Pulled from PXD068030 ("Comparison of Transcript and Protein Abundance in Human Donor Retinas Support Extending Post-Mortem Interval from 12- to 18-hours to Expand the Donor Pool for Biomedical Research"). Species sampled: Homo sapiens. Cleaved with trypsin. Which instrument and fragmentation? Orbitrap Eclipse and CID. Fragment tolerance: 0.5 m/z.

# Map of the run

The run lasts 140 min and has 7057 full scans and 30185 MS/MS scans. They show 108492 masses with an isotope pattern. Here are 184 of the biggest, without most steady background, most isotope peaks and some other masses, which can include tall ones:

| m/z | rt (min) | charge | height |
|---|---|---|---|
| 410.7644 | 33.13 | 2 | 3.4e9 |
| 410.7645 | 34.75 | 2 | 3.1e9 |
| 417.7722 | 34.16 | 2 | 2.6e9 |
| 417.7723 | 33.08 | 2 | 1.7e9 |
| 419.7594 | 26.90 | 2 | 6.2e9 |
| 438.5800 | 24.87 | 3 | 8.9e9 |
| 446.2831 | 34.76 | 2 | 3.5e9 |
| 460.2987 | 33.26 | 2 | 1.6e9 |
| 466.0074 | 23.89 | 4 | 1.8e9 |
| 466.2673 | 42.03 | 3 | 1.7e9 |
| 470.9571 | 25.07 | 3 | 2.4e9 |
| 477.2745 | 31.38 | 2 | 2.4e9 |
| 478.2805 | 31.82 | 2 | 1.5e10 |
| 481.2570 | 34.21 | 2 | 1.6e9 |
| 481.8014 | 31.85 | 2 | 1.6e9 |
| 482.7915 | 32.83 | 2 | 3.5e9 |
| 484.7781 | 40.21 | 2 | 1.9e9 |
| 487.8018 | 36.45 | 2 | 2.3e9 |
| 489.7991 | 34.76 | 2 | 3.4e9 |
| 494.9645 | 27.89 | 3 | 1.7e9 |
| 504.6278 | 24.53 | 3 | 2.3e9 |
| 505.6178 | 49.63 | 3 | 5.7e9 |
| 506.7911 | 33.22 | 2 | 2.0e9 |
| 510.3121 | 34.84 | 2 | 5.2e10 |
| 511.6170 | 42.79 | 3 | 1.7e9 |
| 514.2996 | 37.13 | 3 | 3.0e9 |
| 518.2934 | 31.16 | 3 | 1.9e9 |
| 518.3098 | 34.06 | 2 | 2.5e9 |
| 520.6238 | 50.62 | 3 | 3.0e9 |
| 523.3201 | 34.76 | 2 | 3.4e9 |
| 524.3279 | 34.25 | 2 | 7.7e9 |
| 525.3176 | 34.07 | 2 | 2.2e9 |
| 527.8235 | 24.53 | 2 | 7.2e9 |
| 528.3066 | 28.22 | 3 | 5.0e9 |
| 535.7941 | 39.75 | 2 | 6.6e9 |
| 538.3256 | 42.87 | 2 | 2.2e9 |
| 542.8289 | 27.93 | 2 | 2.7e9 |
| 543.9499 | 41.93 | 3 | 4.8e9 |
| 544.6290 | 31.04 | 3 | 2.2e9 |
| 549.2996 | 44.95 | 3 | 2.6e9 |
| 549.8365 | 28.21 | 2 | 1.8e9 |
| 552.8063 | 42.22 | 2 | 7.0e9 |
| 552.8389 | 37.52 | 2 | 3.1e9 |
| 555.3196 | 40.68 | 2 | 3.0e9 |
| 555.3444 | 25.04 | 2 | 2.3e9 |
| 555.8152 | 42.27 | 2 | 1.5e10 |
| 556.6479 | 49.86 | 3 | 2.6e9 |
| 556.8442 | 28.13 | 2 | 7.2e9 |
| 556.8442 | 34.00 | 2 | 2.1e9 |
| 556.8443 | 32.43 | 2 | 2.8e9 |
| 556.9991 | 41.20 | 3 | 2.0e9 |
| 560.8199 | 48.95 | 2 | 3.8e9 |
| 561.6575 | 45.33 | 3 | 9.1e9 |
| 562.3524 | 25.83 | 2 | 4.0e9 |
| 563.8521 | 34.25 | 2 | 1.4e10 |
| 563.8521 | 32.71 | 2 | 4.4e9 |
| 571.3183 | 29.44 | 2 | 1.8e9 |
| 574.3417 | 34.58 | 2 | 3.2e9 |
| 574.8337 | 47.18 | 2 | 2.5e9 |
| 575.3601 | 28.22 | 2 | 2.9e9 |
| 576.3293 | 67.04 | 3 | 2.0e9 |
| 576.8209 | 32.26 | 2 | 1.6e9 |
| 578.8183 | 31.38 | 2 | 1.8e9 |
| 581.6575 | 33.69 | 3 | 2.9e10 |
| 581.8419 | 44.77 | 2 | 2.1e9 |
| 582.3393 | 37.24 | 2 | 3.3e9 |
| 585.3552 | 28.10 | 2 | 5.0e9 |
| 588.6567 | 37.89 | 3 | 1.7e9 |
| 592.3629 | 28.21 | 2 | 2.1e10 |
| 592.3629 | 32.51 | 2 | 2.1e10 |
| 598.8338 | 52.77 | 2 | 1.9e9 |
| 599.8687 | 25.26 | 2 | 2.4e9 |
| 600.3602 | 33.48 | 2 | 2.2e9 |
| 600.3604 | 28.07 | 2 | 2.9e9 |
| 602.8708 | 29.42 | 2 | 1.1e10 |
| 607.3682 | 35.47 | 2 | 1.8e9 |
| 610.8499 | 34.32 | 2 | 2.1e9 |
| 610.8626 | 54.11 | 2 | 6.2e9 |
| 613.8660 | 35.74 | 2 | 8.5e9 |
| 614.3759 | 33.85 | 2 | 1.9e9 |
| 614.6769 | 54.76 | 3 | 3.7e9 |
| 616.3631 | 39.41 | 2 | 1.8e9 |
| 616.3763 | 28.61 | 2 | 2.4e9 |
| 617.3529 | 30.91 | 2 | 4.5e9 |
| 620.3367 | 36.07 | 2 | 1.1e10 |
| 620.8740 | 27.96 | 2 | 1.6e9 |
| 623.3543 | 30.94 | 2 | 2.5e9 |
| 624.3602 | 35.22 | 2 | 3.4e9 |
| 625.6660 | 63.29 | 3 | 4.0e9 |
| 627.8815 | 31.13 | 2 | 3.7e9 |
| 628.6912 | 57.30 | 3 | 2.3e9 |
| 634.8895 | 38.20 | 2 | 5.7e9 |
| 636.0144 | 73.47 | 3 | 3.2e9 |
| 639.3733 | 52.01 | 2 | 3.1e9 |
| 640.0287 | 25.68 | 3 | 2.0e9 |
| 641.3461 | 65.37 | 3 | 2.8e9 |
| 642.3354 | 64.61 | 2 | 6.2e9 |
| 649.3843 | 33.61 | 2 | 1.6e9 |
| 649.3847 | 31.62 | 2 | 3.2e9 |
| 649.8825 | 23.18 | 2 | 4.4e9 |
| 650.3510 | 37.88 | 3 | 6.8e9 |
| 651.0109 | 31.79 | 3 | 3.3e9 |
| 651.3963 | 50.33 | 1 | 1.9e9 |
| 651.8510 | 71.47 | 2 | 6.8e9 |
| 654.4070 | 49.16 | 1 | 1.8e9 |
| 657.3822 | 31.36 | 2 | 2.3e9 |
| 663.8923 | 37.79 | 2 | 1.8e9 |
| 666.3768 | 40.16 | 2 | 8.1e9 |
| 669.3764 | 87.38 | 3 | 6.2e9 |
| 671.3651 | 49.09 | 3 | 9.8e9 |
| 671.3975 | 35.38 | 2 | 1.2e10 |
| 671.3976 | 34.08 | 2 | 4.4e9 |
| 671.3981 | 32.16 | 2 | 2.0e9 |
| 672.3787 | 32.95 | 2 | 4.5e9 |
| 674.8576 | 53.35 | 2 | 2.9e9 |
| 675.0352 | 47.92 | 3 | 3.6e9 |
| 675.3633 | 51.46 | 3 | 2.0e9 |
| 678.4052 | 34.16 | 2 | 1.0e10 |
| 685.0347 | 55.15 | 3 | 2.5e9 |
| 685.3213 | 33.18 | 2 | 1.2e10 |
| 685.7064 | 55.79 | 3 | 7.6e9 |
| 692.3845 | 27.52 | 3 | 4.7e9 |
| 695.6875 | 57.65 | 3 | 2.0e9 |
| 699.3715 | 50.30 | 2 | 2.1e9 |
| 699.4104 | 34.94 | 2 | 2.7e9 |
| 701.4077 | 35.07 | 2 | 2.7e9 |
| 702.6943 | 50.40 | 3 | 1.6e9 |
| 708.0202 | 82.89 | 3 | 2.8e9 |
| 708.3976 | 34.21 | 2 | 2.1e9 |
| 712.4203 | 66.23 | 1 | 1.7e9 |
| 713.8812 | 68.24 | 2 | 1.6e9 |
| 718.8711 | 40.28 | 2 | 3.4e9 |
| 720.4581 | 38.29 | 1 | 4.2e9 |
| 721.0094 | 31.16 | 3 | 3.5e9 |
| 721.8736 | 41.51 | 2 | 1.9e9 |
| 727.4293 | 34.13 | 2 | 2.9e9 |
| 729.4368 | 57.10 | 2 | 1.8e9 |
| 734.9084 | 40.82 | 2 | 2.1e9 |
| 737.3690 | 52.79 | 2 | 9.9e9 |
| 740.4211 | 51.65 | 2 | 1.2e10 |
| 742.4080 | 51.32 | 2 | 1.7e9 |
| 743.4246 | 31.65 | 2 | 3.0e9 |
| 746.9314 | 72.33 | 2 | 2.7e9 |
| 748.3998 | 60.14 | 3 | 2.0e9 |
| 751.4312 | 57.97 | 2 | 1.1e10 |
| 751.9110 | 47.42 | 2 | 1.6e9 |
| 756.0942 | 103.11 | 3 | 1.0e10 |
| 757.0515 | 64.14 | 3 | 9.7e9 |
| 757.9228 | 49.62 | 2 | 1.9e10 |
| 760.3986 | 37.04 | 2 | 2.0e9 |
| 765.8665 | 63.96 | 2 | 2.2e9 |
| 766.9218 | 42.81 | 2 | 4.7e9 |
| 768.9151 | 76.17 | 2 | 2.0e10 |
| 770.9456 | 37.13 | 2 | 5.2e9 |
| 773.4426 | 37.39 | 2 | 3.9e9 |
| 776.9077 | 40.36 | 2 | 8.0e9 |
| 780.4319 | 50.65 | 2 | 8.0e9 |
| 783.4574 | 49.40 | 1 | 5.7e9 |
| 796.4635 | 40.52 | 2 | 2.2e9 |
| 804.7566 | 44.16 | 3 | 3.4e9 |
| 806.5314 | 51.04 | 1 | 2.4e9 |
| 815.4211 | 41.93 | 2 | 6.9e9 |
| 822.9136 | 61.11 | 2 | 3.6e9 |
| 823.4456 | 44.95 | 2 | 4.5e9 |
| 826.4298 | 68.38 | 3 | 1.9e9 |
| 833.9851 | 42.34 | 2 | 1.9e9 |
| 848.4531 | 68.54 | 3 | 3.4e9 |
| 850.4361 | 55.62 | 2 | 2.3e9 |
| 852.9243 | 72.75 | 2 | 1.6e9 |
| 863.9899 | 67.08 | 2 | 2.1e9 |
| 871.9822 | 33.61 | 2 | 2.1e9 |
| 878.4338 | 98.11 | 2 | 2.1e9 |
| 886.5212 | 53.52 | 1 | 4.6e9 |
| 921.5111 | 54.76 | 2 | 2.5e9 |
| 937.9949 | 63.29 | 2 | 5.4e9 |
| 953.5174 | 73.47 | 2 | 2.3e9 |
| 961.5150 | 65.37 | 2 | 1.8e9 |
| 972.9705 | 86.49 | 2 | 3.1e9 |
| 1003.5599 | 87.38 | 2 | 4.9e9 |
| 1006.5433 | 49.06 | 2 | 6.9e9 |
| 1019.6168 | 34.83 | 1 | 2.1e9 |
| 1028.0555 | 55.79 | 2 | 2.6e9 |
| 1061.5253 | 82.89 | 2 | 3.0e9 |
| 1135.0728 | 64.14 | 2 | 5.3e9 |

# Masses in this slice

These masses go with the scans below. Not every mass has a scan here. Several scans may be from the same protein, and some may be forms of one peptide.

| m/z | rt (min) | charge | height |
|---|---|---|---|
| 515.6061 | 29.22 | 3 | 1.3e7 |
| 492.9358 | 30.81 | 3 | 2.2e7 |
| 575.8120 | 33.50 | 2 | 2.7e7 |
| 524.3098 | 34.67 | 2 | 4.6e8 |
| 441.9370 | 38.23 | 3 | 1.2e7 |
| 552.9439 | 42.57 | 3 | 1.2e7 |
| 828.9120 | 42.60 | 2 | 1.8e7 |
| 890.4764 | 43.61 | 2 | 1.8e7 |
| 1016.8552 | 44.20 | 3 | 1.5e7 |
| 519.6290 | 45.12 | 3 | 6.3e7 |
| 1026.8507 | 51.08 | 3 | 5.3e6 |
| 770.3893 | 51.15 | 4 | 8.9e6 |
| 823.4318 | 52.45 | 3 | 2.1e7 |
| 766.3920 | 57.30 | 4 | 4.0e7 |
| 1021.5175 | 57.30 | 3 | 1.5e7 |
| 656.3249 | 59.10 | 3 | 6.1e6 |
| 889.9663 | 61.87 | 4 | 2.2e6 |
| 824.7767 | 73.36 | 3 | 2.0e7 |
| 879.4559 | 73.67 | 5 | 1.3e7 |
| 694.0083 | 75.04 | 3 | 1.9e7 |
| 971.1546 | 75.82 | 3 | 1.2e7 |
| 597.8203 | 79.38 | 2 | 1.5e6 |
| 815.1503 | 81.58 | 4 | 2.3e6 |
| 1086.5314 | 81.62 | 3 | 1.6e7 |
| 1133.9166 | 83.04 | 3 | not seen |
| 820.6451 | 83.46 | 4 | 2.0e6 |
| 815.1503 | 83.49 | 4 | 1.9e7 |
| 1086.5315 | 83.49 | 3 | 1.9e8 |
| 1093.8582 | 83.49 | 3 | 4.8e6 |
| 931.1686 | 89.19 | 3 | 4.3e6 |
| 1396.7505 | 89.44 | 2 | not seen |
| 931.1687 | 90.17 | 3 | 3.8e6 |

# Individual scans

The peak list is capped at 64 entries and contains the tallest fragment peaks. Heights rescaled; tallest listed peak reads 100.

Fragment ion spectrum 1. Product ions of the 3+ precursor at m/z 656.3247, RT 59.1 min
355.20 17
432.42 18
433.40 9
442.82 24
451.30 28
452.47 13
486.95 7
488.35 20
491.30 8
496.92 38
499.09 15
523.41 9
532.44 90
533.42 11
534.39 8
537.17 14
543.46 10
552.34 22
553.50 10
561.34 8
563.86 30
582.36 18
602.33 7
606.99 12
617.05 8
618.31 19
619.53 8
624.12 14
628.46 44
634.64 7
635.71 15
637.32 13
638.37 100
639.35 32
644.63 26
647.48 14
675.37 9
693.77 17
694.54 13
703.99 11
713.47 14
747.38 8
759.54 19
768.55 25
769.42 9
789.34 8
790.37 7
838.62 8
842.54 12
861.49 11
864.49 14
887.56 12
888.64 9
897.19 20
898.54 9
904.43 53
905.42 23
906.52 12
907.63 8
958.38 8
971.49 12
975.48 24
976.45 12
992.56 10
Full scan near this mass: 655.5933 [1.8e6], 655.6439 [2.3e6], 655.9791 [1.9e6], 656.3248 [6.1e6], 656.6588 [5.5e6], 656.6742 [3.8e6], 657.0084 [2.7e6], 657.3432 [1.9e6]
Matched peaks:
432.42,y3 +WAR
561.34,y4 +E
675.37,y5 +N
789.34,y6 +N
904.43,y7 +N(+0.98)
975.48,y8 +A
488.35,y8++
552.34,y9++ +Q
617.05,y10++ +E
491.30,b2 +(+304.21)-SV
638.37,b3 +F
864.49,b5 +PE
992.56,b6 +Q
496.92,b6++
532.44,b7++ +A
703.99,b10++ +N(+0.98)NN
768.55,b11++ +E
861.49,b12++ +W
897.19,b13++ +A
639.35,b3 M+1
905.42,y7 M+1
976.45,y8 M+1
Potential peptides:
#1 (+304.21)-SVFPEQAN(+0.98)NNEWAR - 40%
#2 (+304.21)-SVFPEQANN(+0.98)NEWAR - 35%
#3 (+304.21)-SVFPEQANNN(+0.98)EWAR - 10%
Positional isomers that this scan does not fully resolve.

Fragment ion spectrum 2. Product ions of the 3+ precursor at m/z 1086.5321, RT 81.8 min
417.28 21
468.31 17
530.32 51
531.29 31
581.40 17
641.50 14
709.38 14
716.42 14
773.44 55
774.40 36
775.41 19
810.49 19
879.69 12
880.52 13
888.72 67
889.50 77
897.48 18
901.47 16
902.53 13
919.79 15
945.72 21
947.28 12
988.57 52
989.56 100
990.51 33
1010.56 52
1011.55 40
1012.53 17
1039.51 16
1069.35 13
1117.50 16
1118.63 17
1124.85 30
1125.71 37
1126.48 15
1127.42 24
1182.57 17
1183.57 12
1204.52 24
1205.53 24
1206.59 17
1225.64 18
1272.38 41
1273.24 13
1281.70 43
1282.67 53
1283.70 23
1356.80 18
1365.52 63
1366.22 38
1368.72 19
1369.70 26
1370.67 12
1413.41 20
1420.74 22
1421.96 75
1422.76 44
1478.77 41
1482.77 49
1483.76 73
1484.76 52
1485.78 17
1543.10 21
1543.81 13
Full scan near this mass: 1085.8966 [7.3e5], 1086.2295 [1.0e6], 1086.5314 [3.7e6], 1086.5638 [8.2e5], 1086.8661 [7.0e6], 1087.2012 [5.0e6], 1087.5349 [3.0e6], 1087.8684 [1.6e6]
Matched peaks:
417.28,y3 +LER
530.32,y4 +L
716.42,y5 +W
773.44,y6 +G
901.47,y7 +Q
988.57,y8 +S
1117.50,y9 +E
1204.52,y10 +S
1420.74,y12 +SE
888.72,y15++ +PEE
945.72,y16++ +N
1124.85,y20++
468.31,b1 +(+304.21)-Y
581.40,b2 +L
709.38,b3 +Q
810.49,b4 +T
897.48,b5 +S
1010.56,b6 +L
1125.71,b7 +D
1182.57,b8 +G
1281.70,b9 +V
641.50,b9++
1368.72,b10 +S
1482.77,b11 +N
919.79,b14++ +PEE
880.52,b5-NH3
774.40,y6 M+1
1011.55,b6 M+1
1183.57,b8 M+1
Potential peptides:
#1 (+304.21)-YLQTSLDGVSNPEESESESQGWLLER - 99%

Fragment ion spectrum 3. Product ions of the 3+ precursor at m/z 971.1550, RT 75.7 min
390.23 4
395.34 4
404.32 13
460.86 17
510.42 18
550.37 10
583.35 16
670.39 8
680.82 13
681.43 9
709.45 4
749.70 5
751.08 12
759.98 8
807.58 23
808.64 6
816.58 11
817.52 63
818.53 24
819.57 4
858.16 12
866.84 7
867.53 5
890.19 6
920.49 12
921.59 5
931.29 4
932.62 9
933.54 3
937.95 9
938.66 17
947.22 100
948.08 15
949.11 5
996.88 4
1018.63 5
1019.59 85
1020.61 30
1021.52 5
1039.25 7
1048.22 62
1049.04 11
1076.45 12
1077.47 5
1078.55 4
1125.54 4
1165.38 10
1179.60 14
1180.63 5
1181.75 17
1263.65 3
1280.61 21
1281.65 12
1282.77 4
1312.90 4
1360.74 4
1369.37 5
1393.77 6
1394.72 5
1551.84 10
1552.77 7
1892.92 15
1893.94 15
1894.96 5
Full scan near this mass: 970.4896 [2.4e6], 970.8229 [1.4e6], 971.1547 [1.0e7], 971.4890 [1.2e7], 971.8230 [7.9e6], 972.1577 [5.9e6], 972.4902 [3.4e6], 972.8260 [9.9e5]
Matched peaks:
550.37,y4
817.52,y7 +PGI
932.62,y8 +D
1179.60,y10 +C(+57.02)S
1280.61,y11 +T
1393.77,y12 +L
1551.84,y14 +GT
1165.38,y21++
583.35,b2 +(+304.21)-YN(+0.98)
670.39,b3 +S
404.32,b4++ +H
920.49,b5 +L
460.86,b5++
1360.74,b9
680.82,b9++
709.45,b10++ +G
759.98,b11++ +T
816.58,b12++ +L
866.84,b13++ +T
1048.22,b16++ +C(+57.02)SD
1181.75,b19++ +PGI
1312.90,b21++ +YV
1369.37,b22++ +L
751.08,b11-H2O++
858.16,b13-H2O++
510.42,b6++ or y9++
807.58,b12-H2O++ or b4
937.95,b14-H2O++ or y17-H2O++
947.22,y17++ or b14++
1019.59,y9 or b6
1892.92,y17 or b14
818.53,y7 M+1
921.59,b5 M+1
933.54,y8 M+1
1180.63,y10 M+1
1281.65,y11 M+1
1394.72,y12 M+1
1552.77,y14 M+1
Potential peptides:
#1 (+304.21)-YN(+0.98)SHLVPEDGTLTC(+57.02)SDPGIYVLR - 98%

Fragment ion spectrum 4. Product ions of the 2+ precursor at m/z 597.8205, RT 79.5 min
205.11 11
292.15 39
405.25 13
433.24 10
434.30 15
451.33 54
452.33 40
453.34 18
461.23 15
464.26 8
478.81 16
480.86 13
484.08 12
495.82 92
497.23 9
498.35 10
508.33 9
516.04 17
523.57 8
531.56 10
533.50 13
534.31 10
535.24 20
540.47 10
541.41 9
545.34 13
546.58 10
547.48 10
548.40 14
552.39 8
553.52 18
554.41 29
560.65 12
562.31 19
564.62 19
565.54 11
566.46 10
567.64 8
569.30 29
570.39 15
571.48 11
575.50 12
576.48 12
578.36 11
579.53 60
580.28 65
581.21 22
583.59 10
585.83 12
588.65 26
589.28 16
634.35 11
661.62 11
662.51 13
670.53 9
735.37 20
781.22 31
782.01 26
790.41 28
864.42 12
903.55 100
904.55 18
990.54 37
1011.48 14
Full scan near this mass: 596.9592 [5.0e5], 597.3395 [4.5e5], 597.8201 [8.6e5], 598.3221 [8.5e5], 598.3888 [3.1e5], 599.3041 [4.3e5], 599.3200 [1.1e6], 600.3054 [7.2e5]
Matched peaks:
205.11,y1 +W
292.15,y2 +S
405.25,y3 +I
434.30,b1 +(+304.21)-E
662.51,b3 +DL
790.41,b4 +Q
903.55,b5 +I
990.54,b6 +S
634.35,a3
904.55,b5 M+1
Potential peptides:
#1 (+304.21)-EDLQISW - 95%

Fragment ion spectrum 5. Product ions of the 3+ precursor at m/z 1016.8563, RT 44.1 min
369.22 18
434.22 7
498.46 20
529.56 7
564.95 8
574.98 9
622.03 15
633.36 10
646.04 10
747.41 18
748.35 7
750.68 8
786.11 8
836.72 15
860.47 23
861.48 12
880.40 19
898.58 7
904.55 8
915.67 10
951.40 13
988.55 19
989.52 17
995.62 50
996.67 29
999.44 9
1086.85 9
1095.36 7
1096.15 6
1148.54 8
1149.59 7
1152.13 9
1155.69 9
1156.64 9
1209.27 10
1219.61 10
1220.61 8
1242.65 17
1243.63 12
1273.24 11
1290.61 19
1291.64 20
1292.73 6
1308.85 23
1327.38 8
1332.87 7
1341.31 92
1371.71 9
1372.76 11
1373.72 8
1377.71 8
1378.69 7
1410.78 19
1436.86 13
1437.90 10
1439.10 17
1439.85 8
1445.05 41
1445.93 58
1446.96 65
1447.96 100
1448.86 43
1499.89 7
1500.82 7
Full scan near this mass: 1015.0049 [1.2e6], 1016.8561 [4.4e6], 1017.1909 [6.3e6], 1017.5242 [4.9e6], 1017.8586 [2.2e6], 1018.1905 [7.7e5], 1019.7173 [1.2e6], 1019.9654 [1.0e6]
Matched peaks:
369.22,y3 +PPR
898.58,y5 +PK(+304.21)
995.62,y6 +P
498.46,y6++
1155.69,y7 +C(+57.02)
1242.65,y8 +S
622.03,y8++
1371.71,y9 +E
1499.89,y10 +Q
750.68,y10++
786.11,y11++ +A
836.72,y12++ +T
880.40,y13++ +S
915.67,y14++ +A
951.40,y15++ +A
1095.36,y17++ +QC(+57.02)
434.22,b1 +(+304.21)-E
633.36,b3 +AQ
747.41,b4 +N
860.47,b5 +L
988.55,b6 +Q
1148.54,b7 +C(+57.02)
574.98,b7++
1219.61,b8 +A
1290.61,b9 +A
646.04,b9++
1377.71,b10 +S
748.35,b4 M+1
861.48,b5 M+1
996.67,y6 M+1
1149.59,b7 M+1
1220.61,b8 M+1
1243.63,y8 M+1
1378.69,b10 M+1
1500.82,y10 M+1
Potential peptides:
#1 (+304.21)-EAQNLQC(+57.02)AASTAQESC(+57.02)PPK(+304.21)PPR - 99%

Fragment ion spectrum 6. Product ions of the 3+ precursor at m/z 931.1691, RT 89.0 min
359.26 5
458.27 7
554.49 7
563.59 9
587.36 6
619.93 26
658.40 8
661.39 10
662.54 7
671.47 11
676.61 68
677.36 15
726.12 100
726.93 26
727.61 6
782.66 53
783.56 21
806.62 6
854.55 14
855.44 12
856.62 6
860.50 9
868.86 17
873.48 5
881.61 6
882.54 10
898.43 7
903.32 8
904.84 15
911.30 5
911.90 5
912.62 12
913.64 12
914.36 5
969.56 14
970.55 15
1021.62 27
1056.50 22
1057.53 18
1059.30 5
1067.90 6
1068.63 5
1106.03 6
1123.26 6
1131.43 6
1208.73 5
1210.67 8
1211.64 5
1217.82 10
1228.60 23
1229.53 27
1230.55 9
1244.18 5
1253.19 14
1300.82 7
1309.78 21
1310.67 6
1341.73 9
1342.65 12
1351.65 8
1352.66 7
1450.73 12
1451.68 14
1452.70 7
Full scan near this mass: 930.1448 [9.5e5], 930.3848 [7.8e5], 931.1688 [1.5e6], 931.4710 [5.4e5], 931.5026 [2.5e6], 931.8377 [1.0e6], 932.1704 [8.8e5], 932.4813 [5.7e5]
Matched peaks:
359.26,y3 +AIR
458.27,y4 +V
587.36,y5 +E
658.40,y6 +A
854.55,y8 +PV
969.56,y9 +D
1056.50,y10 +S
1228.60,y12 +N(+0.98)G
1341.73,y13 +L
671.47,y13++
898.43,y17++
619.93,b9++
1351.65,b10 +L
676.61,b10++
1450.73,b11 +V
726.12,b11++
782.66,b12++ +L
868.86,b14++ +N(+0.98)G
911.90,b15++ +S
1210.67,a9 or y12-H2O
1057.53,y10 M+1
1352.66,b10 M+1
Potential peptides:
#1 (+304.21)-TLSSSDTELLVLN(+0.98)GSDPVAEVAIR - 40%

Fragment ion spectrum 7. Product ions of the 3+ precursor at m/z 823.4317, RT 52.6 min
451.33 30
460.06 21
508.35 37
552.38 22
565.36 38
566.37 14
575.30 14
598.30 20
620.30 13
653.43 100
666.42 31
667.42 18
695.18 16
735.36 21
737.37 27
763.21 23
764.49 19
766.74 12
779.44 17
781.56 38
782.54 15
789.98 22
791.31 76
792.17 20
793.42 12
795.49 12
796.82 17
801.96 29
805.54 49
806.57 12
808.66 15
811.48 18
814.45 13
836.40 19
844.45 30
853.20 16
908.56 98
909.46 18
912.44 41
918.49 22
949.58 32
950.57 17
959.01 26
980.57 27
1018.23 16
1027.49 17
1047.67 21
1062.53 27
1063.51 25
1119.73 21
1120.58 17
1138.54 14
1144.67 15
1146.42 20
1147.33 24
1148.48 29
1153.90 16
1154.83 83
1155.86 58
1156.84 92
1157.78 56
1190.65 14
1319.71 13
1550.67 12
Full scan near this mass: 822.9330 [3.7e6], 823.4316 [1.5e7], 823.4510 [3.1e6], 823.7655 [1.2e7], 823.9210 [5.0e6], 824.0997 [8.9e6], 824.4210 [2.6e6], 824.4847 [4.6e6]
Matched peaks:
451.33,y1 +K(+304.21)
552.38,y2 +T
653.43,y3 +T
781.56,y4 +Q
918.49,y5 +H
460.06,y5++
575.30,y7++ +C(+57.02)A
1018.23,y14++
836.40,b4
949.58,b5 +L
1062.53,b6 +L
1190.65,b7 +Q
1319.71,b8 +E
1550.67,b10 +C(+57.02)A
844.45,b11++ +H
908.56,b12++ +Q
959.01,b13++ +T
764.49,y4-NH3
782.54,y4 M+1
950.57,b5 M+1
Potential peptides:
#1 (+304.21)-EC(+57.02)ELLLQEC(+57.02)AHQTTK(+304.21) - 99%

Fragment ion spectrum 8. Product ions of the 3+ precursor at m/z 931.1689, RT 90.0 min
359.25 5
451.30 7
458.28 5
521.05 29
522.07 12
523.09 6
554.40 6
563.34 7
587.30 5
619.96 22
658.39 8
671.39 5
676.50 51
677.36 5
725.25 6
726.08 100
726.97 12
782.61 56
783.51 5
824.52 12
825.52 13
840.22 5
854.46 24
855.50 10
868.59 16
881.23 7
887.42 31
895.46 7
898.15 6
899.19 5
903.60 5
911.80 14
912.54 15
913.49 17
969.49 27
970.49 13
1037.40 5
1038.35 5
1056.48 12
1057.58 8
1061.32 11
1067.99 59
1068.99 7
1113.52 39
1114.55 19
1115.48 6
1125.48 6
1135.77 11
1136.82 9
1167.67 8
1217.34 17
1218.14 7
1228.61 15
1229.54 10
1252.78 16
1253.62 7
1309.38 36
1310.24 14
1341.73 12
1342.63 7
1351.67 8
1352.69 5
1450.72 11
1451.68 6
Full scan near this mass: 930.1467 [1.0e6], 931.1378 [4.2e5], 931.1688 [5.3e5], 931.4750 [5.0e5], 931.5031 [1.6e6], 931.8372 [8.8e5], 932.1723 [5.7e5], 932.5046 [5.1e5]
Matched peaks:
359.25,y3 +AIR
458.28,y4 +V
587.30,y5 +E
658.39,y6 +A
854.46,y8 +PV
969.49,y9 +D
1056.48,y10 +S
1113.52,y11 +G
1228.61,y12 +N(+0.98)
1341.73,y13 +L
671.39,y13++
895.46,b6
1125.48,b8 +TE
619.96,b9++ +L
1351.67,b10 +L
676.50,b10++
1450.72,b11 +V
726.08,b11++
782.61,b12++ +L
868.59,b14++ +N(+0.98)G
911.80,b15++ +S
1067.99,b18++ +DPV
1167.67,b20++ +AE
1217.34,b21++ +V
1252.78,b22++ +A
1309.38,b23++ +I
855.50,y8 M+1
970.49,y9 M+1
1057.58,y10 M+1
1114.55,y11 M+1
1229.54,y12 M+1
1342.63,y13 M+1
1352.69,b10 M+1
1451.68,b11 M+1
Potential peptides:
#1 (+304.21)-TLSSSDTELLVLN(+0.98)GSDPVAEVAIR - 95%

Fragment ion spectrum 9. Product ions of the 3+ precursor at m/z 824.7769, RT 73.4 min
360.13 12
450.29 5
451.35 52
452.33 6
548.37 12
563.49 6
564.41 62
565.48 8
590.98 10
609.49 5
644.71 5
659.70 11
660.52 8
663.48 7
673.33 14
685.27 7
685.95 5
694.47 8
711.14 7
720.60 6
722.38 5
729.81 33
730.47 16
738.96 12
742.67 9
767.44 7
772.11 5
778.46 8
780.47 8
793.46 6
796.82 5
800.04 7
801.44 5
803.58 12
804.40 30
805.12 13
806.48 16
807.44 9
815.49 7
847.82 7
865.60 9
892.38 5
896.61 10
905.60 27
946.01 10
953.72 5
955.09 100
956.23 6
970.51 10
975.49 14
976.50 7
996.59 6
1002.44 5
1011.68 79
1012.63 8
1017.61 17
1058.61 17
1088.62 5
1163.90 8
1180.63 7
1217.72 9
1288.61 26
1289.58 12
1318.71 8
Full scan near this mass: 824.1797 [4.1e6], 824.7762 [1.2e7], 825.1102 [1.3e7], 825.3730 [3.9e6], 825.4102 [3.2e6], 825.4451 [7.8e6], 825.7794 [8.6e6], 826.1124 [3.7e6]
Matched peaks:
451.35,y1 +K(+304.21)
564.41,y2 +L
663.48,y3 +V
778.46,y4 +D
865.60,y5 +S
996.59,y6 +M
1017.61,b7
1088.62,b8 +A
1217.72,b9 +E
609.49,b9++
1318.71,b10 +T
659.70,b10++
738.96,b12++ +SA
804.40,b13++ +M
905.60,b15++ +SD
955.09,b16++ +V
1011.68,b17++ +L
694.47,b11-H2O++
729.81,b12-H2O++
896.61,b15-H2O++
946.01,b16-H2O++
452.33,y1 M+1
565.48,y2 M+1
Potential peptides:
#1 (+304.21)-ALGEDQVAETSAMSDVLK(+304.21) - 99%

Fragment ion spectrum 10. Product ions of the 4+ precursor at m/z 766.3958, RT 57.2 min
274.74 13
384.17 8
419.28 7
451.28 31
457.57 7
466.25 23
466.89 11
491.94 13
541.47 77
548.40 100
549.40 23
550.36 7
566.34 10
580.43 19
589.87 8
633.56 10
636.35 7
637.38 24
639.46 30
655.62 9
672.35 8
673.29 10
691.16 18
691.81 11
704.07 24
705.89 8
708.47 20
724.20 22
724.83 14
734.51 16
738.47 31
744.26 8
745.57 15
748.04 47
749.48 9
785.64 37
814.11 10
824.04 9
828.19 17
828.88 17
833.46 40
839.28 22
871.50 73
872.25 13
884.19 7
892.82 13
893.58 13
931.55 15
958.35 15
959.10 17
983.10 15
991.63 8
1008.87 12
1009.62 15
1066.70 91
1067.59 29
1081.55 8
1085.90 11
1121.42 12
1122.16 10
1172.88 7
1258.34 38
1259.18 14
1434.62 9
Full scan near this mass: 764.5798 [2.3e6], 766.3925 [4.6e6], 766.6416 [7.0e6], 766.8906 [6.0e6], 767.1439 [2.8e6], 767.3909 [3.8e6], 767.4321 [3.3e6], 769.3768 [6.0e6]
Matched peaks:
451.28,y1 +K(+304.21)
548.40,y2 +P
274.74,y2++
931.55,y6
466.25,y6++
828.88,y13++
991.63,y16++ +PVE
491.94,b6++
1081.55,b7 +V
541.47,b7++
589.87,b8++ +P
639.46,b9++ +V
704.07,b10++ +E
785.64,b11++ +Y
814.11,b12++ +G
892.82,b14++ +GT
958.35,b15++ +M
1008.87,b16++ +T
1066.70,b17++ +D
1172.88,b19++ +PD
1258.34,b21++ +GN
738.47,y12-H2O++
833.46,b13-H2O++
549.40,y2 M+1
Potential peptides:
#1 (+304.21)-HISPDQVPVEYGGTMTDPDGNPK(+304.21) - 90%

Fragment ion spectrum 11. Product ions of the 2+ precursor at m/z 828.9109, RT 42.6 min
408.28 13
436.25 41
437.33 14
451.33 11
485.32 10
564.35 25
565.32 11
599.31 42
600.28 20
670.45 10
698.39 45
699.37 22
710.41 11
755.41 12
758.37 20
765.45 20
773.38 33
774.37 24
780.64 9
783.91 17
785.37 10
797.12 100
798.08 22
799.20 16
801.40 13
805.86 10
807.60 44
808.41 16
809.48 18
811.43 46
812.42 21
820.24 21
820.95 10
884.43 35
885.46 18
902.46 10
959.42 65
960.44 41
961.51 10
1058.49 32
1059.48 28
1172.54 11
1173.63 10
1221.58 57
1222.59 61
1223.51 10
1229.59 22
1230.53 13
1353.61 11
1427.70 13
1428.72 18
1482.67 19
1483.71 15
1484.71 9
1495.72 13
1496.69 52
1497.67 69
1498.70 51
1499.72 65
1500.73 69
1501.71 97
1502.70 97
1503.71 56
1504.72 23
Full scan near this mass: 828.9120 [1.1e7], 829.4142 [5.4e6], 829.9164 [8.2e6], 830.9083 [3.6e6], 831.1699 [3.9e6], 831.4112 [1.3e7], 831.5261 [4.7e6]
Matched peaks:
485.32,y5
773.38,y7 +C(+57.02)Q
902.46,y8 +E
959.42,y9 +G
1058.49,y10 +V
1221.58,y11 +Y
436.25,b1 +(+304.21)-M
599.31,b2 +Y
698.39,b3 +V
755.41,b4 +G
884.43,b5 +E
1172.54,b7 +C(+57.02)Q
1229.59,b8 +G
1482.67,b11 +PGV
408.28,a1
670.45,a3
437.33,b1 M+1
600.28,b2 M+1
699.37,b3 M+1
885.46,b5 M+1
960.44,y9 M+1
1173.63,b7 M+1
1230.53,b8 M+1
1483.71,b11 M+1
Potential peptides:
#1 (+304.21)-MYVGEC(+57.02)QGPGVR - 99%

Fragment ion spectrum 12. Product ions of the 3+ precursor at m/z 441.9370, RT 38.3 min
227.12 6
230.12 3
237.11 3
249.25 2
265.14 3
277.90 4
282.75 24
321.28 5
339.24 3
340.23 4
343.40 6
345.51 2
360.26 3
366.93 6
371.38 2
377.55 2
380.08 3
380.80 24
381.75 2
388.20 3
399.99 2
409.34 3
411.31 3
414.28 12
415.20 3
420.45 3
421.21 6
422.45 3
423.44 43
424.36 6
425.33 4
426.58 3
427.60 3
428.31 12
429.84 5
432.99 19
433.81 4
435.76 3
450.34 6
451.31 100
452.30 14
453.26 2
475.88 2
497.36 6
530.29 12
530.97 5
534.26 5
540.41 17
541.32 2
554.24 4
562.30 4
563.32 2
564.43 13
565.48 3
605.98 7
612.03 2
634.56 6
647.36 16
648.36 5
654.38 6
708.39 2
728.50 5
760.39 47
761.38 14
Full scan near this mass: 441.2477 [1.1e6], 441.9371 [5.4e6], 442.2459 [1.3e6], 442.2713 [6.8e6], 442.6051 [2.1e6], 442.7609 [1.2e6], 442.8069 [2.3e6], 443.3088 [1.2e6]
Matched peaks:
451.31,y1 +K(+304.21)
564.43,y2 +I
282.75,y2++
530.29,y6++
265.14,b2 +TY
421.21,b3 +R
647.36,b5 +PE
760.39,b6 +L
380.80,b6++
428.31,b7-H2O++
237.11,a2
565.48,y2 M+1
648.36,b5 M+1
761.38,b6 M+1
Potential peptides:
#1 TYRPELIK(+304.21) - 99%

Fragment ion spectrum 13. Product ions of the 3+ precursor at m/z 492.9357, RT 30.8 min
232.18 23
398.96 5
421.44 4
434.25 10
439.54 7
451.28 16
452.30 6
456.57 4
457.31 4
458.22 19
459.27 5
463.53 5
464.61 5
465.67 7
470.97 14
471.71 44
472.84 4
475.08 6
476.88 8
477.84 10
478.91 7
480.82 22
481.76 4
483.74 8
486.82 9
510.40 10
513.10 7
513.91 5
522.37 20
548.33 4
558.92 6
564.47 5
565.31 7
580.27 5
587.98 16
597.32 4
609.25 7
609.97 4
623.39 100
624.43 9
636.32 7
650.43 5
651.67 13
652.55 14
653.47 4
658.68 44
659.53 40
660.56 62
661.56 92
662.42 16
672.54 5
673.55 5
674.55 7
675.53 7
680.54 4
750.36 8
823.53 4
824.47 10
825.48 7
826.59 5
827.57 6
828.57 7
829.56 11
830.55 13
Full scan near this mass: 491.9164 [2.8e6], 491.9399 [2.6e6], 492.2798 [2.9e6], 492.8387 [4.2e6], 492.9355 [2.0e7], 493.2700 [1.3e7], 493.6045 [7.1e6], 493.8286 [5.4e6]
Matched peaks:
232.18,y2 +GR
458.22,y4 +PE
522.37,y9++
434.25,b1 +(+304.21)-E
565.31,b2 +M
636.32,b3 +A
750.36,b4 +N
510.40,b6++ +LR
558.92,b7++ +P
623.39,b8++ +E
651.67,b9++ +G
824.47,y7-NH3
459.27,y4 M+1
825.48,y7-NH3 M+1
Potential peptides:
#1 (+304.21)-EMANLRPEGR - 99%

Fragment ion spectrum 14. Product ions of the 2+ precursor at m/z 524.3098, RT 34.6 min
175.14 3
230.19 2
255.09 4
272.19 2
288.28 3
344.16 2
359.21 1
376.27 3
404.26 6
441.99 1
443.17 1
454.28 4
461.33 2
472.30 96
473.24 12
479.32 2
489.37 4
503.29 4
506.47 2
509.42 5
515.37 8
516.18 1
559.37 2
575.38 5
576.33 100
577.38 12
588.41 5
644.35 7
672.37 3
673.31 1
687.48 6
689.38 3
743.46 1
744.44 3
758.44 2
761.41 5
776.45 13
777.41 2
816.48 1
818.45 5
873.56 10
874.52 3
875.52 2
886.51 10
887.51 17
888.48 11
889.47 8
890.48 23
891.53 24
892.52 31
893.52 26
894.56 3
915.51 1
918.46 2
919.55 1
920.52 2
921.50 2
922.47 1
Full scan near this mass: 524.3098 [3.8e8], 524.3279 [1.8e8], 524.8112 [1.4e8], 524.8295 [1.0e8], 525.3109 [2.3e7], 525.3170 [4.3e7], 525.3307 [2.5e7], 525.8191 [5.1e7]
Matched peaks:
175.14,y1 +R
272.19,y2 +P
359.21,y3 +S
472.30,y4 +L
644.35,y6 +GD
404.26,b1 +(+304.21)-V
576.33,b3 +GD
689.38,b4 +L
776.45,b5 +S
873.56,b6 +P
255.09,y2-NH3
454.28,y4-H2O
672.37,b4-NH3
376.27,a1
515.37,p-H2O++
473.24,y4 M+1
577.38,b3 M+1
673.31,b4-NH3 M+1
777.41,b5 M+1
874.52,b6 M+1
Potential peptides:
#1 (+304.21)-VGDLSPR - 99%

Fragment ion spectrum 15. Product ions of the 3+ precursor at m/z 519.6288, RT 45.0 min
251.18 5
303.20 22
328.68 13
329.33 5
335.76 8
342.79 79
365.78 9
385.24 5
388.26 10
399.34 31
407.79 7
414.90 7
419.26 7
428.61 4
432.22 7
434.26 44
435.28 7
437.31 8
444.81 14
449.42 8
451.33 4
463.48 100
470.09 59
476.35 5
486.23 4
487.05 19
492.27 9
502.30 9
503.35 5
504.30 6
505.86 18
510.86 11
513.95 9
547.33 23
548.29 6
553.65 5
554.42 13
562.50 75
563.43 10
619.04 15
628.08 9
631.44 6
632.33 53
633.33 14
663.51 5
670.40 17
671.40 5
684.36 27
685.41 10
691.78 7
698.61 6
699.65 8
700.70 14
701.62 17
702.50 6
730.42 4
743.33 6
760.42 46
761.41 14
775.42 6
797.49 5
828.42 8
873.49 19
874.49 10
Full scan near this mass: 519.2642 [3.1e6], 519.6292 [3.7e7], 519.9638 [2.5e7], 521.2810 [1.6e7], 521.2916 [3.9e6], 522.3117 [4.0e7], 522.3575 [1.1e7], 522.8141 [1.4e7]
Matched peaks:
303.20,y3 +AGR
432.22,y4 +E
632.33,y6 +IS
760.42,y7 +Q
873.49,y8 +L
437.31,y8++
505.86,y9++ +H
562.50,y10++ +L
434.26,b1 +(+304.21)-E
547.33,b2 +L
684.36,b3 +H
342.79,b3++
797.49,b4 +L
399.34,b4++
463.48,b5++ +Q
628.08,b8++ +ISE
663.51,b9++ +A
743.33,y7-NH3
510.86,b6-H2O++
619.04,b8-H2O++
513.95,p-H2O+++
435.28,b1 M+1
548.29,b2 M+1
633.33,y6 M+1
685.41,b3 M+1
761.41,y7 M+1
874.49,y8 M+1
Potential peptides:
#1 (+304.21)-ELHLQISEAGR - 99%

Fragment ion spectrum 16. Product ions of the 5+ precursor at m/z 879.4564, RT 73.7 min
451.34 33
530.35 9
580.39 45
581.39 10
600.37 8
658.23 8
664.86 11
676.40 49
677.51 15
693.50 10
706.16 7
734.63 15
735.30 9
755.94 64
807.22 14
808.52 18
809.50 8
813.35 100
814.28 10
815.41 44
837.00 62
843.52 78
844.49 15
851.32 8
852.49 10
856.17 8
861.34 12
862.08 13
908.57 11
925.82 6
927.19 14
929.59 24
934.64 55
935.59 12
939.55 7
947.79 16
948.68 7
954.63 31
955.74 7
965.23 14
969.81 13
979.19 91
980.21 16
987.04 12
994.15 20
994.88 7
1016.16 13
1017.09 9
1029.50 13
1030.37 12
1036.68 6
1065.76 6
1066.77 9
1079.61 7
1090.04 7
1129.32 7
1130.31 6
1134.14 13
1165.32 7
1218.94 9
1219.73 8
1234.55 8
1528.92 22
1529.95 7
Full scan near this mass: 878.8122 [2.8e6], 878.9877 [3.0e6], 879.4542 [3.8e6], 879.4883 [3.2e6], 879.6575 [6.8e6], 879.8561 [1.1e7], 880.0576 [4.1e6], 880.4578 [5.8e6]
Matched peaks:
451.34,y1 +K(+304.21)
580.39,y2 +E
693.50,y3 +L
808.52,y4 +D
954.63,y13++
837.00,y16+++ +APK(+304.21)
927.19,y19+++ +ASL
1065.76,y23+++
676.40,b5
600.37,b10++
664.86,b11++ +E
843.52,b15++
979.19,b18++ +SLA
852.49,b7-H2O
934.64,b17-H2O++
581.39,y2 M+1
677.51,b5 M+1
809.50,y4 M+1
Potential peptides:
#1 (+304.21)-AAASAPPEEAESAQASLAPK(+304.21)PQEDELDSWDLEK(+304.21) - 90%

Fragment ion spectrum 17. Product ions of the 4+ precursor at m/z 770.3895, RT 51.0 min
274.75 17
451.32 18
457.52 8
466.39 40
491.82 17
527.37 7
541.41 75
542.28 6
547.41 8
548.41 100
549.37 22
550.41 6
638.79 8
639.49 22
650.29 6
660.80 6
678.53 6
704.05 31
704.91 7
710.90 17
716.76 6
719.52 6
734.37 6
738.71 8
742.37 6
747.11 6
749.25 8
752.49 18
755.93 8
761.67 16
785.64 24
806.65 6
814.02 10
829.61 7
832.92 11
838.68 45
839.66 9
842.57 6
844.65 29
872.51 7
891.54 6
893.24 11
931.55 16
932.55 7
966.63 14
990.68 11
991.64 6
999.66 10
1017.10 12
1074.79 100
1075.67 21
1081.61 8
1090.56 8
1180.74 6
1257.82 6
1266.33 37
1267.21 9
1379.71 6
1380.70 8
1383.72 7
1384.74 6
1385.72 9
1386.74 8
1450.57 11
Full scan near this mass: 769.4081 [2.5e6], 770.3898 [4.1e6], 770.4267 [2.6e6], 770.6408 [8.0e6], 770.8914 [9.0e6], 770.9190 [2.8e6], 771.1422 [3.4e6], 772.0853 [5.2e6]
Relative to scan 10, this peptide measures about 15.97 Da heavier. The peaks in common include scan 10's b11++, b12++, b14++, y1, y2, y2++, y6 and y6++. Moved by the same mass, divided by the ion's charge: that scan's b15++ to 966.63, b16++ to 1017.10, b17++ to 1074.79, b19++ to 1180.74, b21++ to 1266.33.
Matched peaks:
451.32,y1 +K(+304.21)
548.41,y2 +P
274.75,y2++
719.52,y4 +GN
931.55,y6 +PD
466.39,y6++
999.66,y16++
491.82,b6++
1081.61,b7 +V
541.41,b7++
639.49,b9++ +PV
704.05,b10++ +E
785.64,b11++ +Y
814.02,b12++ +G
842.57,b13++ +G
893.24,b14++ +T
966.63,b15++ +M(+15.99)
1017.10,b16++ +T
1074.79,b17++ +D
1180.74,b19++ +PD
1266.33,b21++ +GN
990.68,y16-H2O++
527.37,a2
549.37,y2 M+1
932.55,y6 M+1
Potential peptides:
#1 (+304.21)-HISPDQVPVEYGGTM(+15.99)TDPDGNPK(+304.21) - 99%

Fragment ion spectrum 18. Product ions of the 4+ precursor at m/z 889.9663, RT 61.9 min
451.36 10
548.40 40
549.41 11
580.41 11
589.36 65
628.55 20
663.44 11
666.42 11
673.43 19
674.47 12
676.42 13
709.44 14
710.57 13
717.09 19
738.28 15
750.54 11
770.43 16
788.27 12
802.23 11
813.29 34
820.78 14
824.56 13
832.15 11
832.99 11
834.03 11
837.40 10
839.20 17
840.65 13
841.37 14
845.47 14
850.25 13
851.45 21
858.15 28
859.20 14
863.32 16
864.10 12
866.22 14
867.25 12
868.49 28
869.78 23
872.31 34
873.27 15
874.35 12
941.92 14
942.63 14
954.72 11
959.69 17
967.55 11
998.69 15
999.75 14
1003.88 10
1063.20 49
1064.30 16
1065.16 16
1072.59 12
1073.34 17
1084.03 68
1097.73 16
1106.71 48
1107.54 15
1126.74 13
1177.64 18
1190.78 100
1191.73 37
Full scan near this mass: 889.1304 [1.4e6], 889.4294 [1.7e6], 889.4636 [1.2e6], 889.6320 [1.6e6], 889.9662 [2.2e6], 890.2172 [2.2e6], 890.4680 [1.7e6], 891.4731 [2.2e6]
Matched peaks:
451.36,y1 +K(+304.21)
548.40,y2 +P
663.44,y3 +D
750.54,y4 +S
851.45,y5 +T
1177.64,y9
589.36,y9++
717.09,y12++ +SPA
580.41,b2 +(+304.21)-M(+15.99)Q
770.43,b11++
941.92,b14++ +TIE
998.69,b15++ +L
1063.20,b16++ +E
1106.71,b17++ +S
1190.78,b19++ +PA
549.41,y2 M+1
Potential peptides:
#1 (+304.21)-M(+15.99)QVHIQNDGPVTIELESPAPGTATSDPK(+304.21) - 95%

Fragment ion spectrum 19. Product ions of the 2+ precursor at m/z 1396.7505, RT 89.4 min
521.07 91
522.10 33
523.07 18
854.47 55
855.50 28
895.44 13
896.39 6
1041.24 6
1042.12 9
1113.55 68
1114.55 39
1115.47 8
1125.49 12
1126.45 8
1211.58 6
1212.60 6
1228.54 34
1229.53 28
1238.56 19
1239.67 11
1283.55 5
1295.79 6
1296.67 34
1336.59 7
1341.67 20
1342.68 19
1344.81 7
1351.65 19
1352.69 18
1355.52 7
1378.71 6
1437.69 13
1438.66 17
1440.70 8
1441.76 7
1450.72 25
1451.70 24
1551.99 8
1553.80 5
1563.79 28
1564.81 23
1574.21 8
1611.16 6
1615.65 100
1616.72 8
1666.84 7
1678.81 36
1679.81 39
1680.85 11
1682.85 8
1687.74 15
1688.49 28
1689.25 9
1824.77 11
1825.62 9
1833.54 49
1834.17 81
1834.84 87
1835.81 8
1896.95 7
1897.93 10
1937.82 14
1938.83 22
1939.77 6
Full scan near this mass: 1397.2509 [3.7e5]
Matched peaks:
854.47,y8
1113.55,y11 +GSD
1228.54,y12 +N(+0.98)
1341.67,y13 +L
1440.70,y14 +V
1553.80,y15 +L
1666.84,y16 +L
1896.95,y18 +TE
895.44,b6
1125.49,b8 +TE
1238.56,b9 +L
1351.65,b10 +L
1450.72,b11 +V
1563.79,b12 +L
1678.81,b13 +N(+0.98)
1937.82,b16 +GSD
1211.58,y12-NH3
855.50,y8 M+1
896.39,b6 M+1
1114.55,y11 M+1
1126.45,b8 M+1
1229.53,y12 M+1
1239.67,b9 M+1
1342.68,y13 M+1
1352.69,b10 M+1
1441.76,y14 M+1
1451.70,b11 M+1
1564.81,b12 M+1
1679.81,b13 M+1
1897.93,y18 M+1
Potential peptides:
#1 (+304.21)-TLSSSDTELLVLN(+0.98)GSDPVAEVAIR as its M+1 isotope - 70%

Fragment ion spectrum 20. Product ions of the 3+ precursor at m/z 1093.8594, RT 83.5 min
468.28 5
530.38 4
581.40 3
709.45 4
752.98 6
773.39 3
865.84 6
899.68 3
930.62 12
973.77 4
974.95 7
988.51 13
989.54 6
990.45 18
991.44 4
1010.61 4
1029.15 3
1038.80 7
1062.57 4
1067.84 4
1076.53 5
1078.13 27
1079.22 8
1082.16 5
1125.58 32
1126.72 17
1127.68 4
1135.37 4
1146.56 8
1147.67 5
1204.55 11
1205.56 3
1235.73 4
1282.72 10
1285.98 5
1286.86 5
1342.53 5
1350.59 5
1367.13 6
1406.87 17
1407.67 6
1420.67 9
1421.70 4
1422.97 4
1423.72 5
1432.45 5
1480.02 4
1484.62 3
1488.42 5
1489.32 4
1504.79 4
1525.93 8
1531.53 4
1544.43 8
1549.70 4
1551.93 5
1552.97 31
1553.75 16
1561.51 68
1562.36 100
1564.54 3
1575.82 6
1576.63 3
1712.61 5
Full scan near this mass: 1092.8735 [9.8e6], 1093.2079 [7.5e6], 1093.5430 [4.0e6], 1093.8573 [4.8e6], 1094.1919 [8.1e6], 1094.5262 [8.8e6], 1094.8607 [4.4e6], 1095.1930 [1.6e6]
Against scan 2, the neutral mass is about 21.98 Da heavier. The peaks in common include scan 2's b1, b2, b3, b6, y4, y6, y8 and y12. Moved by the same mass, divided by the ion's charge: scan 2's b11 to 1504.79, b14++ to 930.62.
Matched peaks:
530.38,y4
773.39,y6 +GW
988.51,y8 +SQ
1420.67,y12
1549.70,y13 +E
1235.73,y22++
1285.98,y23++ +T
1406.87,y25++ +LQ
468.28,b1 +(+304.21)-Y
581.40,b2 +L
709.45,b3 +Q
1010.61,b6 +TSL
1504.79,b11
930.62,b14++ +PEE
1082.16,b17++ +SES
1146.56,b18++ +E
1282.72,b21++ +SQG
1552.97,b25++
1544.43,b25-H2O++
1204.55,y10 or b8
989.54,y8 M+1
1421.70,y12 M+1
Potential peptides:
#1 (+304.21)-YLQTSLDGVSNPEESESESQGWLLER and a sodium ion in place of a proton (+21.982 Da), position not fixed by the fragments - 90%

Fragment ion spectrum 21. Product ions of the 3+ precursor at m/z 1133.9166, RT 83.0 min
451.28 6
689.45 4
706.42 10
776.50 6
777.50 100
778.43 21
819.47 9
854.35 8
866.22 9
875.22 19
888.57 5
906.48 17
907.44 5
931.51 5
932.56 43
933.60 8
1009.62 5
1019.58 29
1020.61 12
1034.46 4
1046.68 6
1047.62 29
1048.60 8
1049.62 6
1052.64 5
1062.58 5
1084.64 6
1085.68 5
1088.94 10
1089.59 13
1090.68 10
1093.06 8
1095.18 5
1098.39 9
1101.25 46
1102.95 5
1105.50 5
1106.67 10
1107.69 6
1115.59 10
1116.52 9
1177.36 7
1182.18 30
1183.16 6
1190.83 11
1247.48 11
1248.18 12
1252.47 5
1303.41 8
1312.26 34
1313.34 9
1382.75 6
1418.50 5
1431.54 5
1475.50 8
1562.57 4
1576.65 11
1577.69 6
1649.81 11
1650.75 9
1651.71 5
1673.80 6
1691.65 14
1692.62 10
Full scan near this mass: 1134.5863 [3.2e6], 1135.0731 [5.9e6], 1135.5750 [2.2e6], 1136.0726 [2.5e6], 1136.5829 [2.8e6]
Matched peaks:
777.50,y5
906.48,y6 +E
1019.58,y7 +L
1177.36,y20++
706.42,b4
819.47,b5 +L
932.56,b6 +L
1047.62,b7 +D
1673.80,b13
1098.39,b18++
1247.48,b21++ +SVL
1312.26,b22++ +E
1475.50,b26++
888.57,y6-H2O
689.45,b4-NH3
1088.94,b18-H2O++
1182.18,b20-H2O++
778.43,y5 M+1
907.44,y6 M+1
933.60,b6 M+1
1020.61,y7 M+1
1048.60,b7 M+1
Potential peptides:
#1 (+304.21)-SSQVLLDPDGDELSESSMSVLEPGTAK(+304.21) - 90%

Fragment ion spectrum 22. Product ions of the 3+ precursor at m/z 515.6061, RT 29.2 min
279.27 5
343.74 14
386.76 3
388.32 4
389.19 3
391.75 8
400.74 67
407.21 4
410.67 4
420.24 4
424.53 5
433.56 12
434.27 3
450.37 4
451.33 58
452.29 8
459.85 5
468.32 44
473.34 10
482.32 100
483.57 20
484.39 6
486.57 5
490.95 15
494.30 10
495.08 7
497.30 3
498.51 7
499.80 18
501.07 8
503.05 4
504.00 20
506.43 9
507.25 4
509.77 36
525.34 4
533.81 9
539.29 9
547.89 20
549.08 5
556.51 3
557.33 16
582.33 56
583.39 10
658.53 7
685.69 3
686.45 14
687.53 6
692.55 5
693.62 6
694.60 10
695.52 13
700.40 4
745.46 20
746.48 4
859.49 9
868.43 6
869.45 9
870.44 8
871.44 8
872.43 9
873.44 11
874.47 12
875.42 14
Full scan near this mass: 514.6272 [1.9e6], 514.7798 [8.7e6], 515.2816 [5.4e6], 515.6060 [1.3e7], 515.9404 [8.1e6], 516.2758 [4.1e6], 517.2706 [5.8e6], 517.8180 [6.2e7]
Matched peaks:
451.33,y1 +K(+304.21)
582.33,y2 +M
745.46,y3 +Y
859.49,y4 +N
420.24,b1 +(+304.21)-D
557.33,b2 +H
686.45,b3 +E
343.74,b3++
400.74,b4++ +N
482.32,b5++ +Y
547.89,b6++ +M
434.27,y1-NH3
391.75,b4-H2O++
473.34,b5-H2O++
509.77,p-H2O+++
452.29,y1 M+1
583.39,y2 M+1
687.53,b3 M+1
746.48,y3 M+1
Potential peptides:
#1 (+304.21)-DHENYMK(+304.21) - 99%

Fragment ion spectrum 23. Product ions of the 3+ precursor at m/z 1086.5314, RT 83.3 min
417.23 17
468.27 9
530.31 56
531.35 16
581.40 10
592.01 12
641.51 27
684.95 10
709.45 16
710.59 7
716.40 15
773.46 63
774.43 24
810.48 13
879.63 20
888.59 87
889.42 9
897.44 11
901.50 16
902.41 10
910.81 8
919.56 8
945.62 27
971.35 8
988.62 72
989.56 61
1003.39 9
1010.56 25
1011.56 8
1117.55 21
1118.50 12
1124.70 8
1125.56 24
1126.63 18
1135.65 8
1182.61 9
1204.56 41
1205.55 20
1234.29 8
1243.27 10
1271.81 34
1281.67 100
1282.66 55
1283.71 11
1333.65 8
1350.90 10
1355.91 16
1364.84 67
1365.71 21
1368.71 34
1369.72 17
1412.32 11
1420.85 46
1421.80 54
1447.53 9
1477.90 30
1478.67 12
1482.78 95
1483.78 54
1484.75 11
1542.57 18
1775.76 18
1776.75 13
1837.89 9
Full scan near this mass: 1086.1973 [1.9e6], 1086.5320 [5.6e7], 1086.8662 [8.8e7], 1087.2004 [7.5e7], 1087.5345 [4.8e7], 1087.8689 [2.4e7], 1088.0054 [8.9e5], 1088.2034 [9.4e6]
Same precursor as scan 2, but 2 min later. Recurring here: that scan's y6, y7, y8, y9, y10, y15++, y16++ and y20++.
Matched peaks:
417.23,y3 +LER
530.31,y4 +L
716.40,y5 +W
773.46,y6 +G
901.50,y7 +Q
988.62,y8 +S
1117.55,y9 +E
1204.56,y10 +S
1333.65,y11 +E
1775.76,y15
888.59,y15++
945.62,y16++ +N
1124.70,y20++
468.27,b1 +(+304.21)-Y
581.40,b2 +L
709.45,b3 +Q
810.48,b4 +T
897.44,b5 +S
1010.56,b6 +L
1125.56,b7 +D
1182.61,b8 +G
592.01,b8++
1281.67,b9 +V
641.51,b9++
1368.71,b10 +S
684.95,b10++
1482.78,b11 +N
1837.89,b14 +PEE
919.56,b14++
1135.65,b18++
1243.27,b20++ +SQ
1271.81,b21++ +G
1364.84,b22++ +W
1477.90,b24++ +LL
1542.57,b25++ +E
1234.29,b20-H2O++
1412.32,b23-H2O++
1420.85,y12 or b23++
531.35,y4 M+1
710.59,b3 M+1
774.43,y6 M+1
902.41,y7 M+1
1011.56,b6 M+1
1118.50,y9 M+1
1126.63,b7 M+1
1205.55,y10 M+1
1282.66,b9 M+1
1369.72,b10 M+1
1483.78,b11 M+1
1776.75,y15 M+1
Potential peptides:
#1 (+304.21)-YLQTSLDGVSNPEESESESQGWLLER - 99%

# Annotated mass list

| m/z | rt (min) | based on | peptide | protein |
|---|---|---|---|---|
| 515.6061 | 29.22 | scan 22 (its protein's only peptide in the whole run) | (+304.21)-DHENYMK(+304.21) | PCMTD1 (rests on one peptide) |
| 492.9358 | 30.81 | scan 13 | (+304.21)-EMANLRPEGR | RAB3GAP1 |
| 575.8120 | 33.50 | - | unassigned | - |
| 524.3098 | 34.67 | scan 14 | (+304.21)-VGDLSPR | SEC14L2 |
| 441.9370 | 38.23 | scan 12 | TYRPELIK(+304.21) | DTD1 |
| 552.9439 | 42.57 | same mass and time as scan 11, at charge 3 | (+304.21)-MYVGEC(+57.02)QGPGVR | RAB3GAP1 |
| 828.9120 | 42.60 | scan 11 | (+304.21)-MYVGEC(+57.02)QGPGVR | RAB3GAP1 |
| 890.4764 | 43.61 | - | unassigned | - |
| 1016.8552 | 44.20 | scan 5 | (+304.21)-EAQNLQC(+57.02)AASTAQESC(+57.02)PPK(+304.21)PPR | C2CD2 |
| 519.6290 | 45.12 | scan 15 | (+304.21)-ELHLQISEAGR | C2CD2 |
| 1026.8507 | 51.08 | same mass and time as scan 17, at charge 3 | (+304.21)-HISPDQVPVEYGGTM(+15.99)TDPDGNPK(+304.21) | SEC14L2 |
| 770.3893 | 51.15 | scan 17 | (+304.21)-HISPDQVPVEYGGTM(+15.99)TDPDGNPK(+304.21) | SEC14L2 |
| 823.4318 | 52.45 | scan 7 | (+304.21)-EC(+57.02)ELLLQEC(+57.02)AHQTTK(+304.21) | SEC14L2 |
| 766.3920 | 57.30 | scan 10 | (+304.21)-HISPDQVPVEYGGTMTDPDGNPK(+304.21) | SEC14L2 |
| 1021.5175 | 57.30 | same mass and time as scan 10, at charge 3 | (+304.21)-HISPDQVPVEYGGTMTDPDGNPK(+304.21) | SEC14L2 |
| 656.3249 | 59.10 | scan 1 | (+304.21)-SVFPEQAN(+0.98)NNEWAR (site uncertain) | PSMD3 |
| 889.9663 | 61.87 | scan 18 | (+304.21)-M(+15.99)QVHIQNDGPVTIELESPAPGTATSDPK(+304.21) | DTD1 |
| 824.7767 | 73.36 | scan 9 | (+304.21)-ALGEDQVAETSAMSDVLK(+304.21) | C2CD2 |
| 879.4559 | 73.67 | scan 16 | (+304.21)-AAASAPPEEAESAQASLAPK(+304.21)PQEDELDSWDLEK(+304.21) | C2CD2 |
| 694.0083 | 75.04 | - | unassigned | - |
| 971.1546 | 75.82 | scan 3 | (+304.21)-YN(+0.98)SHLVPEDGTLTC(+57.02)SDPGIYVLR | SEC14L2 |
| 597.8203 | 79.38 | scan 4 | (+304.21)-EDLQISW | C2CD2 |
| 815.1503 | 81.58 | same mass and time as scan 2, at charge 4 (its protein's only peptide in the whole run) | (+304.21)-YLQTSLDGVSNPEESESESQGWLLER | PRPH2 (rests on one peptide) |
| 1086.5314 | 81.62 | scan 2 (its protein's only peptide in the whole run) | (+304.21)-YLQTSLDGVSNPEESESESQGWLLER | PRPH2 (rests on one peptide) |
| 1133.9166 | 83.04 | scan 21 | (+304.21)-SSQVLLDPDGDELSESSMSVLEPGTAK(+304.21) | C2CD2 |
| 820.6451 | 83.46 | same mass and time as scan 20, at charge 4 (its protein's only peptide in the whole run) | (+304.21)-YLQTSLDGVSNPEESESESQGWLLER plus a sodium ion in place of a proton (+21.982 Da), site not determined | PRPH2 (rests on one peptide) |
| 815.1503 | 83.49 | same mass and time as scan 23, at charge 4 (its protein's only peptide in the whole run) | (+304.21)-YLQTSLDGVSNPEESESESQGWLLER | PRPH2 (rests on one peptide) |
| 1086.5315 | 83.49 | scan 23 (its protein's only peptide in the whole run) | (+304.21)-YLQTSLDGVSNPEESESESQGWLLER | PRPH2 (rests on one peptide) |
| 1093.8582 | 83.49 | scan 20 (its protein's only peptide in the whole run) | (+304.21)-YLQTSLDGVSNPEESESESQGWLLER plus a sodium ion in place of a proton (+21.982 Da), site not determined | PRPH2 (rests on one peptide) |
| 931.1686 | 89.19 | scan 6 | (+304.21)-TLSSSDTELLVLN(+0.98)GSDPVAEVAIR (only a guess) | C2CD2, if the peptide is right |
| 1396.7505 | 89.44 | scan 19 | (+304.21)-TLSSSDTELLVLN(+0.98)GSDPVAEVAIR as its M+1 isotope (uncertain) | C2CD2, if the peptide is right |
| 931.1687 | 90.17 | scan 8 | (+304.21)-TLSSSDTELLVLN(+0.98)GSDPVAEVAIR | C2CD2 |

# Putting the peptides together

- Scans 3, 7, 10, 14 and 17: 4 peptides of SEC14-like protein 2 (SEC14L2, O76054). These scans cover residues 5-11, 127-141, 231-253 and 342-364 of its 403 residues.
- Scans 4, 5, 8, 9, 15, 16 and 21: 7 peptides of C2 domain-containing protein 2 (C2CD2, Q9Y426). These scans cover residues 174-180, 196-213, 238-259, 326-336, 471-494, 554-586 and 594-620 of its 696 residues. Scans 6 and 19 may belong here too.
- Scans 11 and 13: 2 peptides of Rab3 GTPase-activating protein catalytic subunit (RAB3GAP1, Q15042). These scans cover residues 176-187 and 610-619 of its 981 residues.
- Scans 12 and 18: 2 peptides of D-aminoacyl-tRNA deacylase 1 (DTD1, Q8TEA8). These scans cover residues 116-123 and 131-158 of its 209 residues.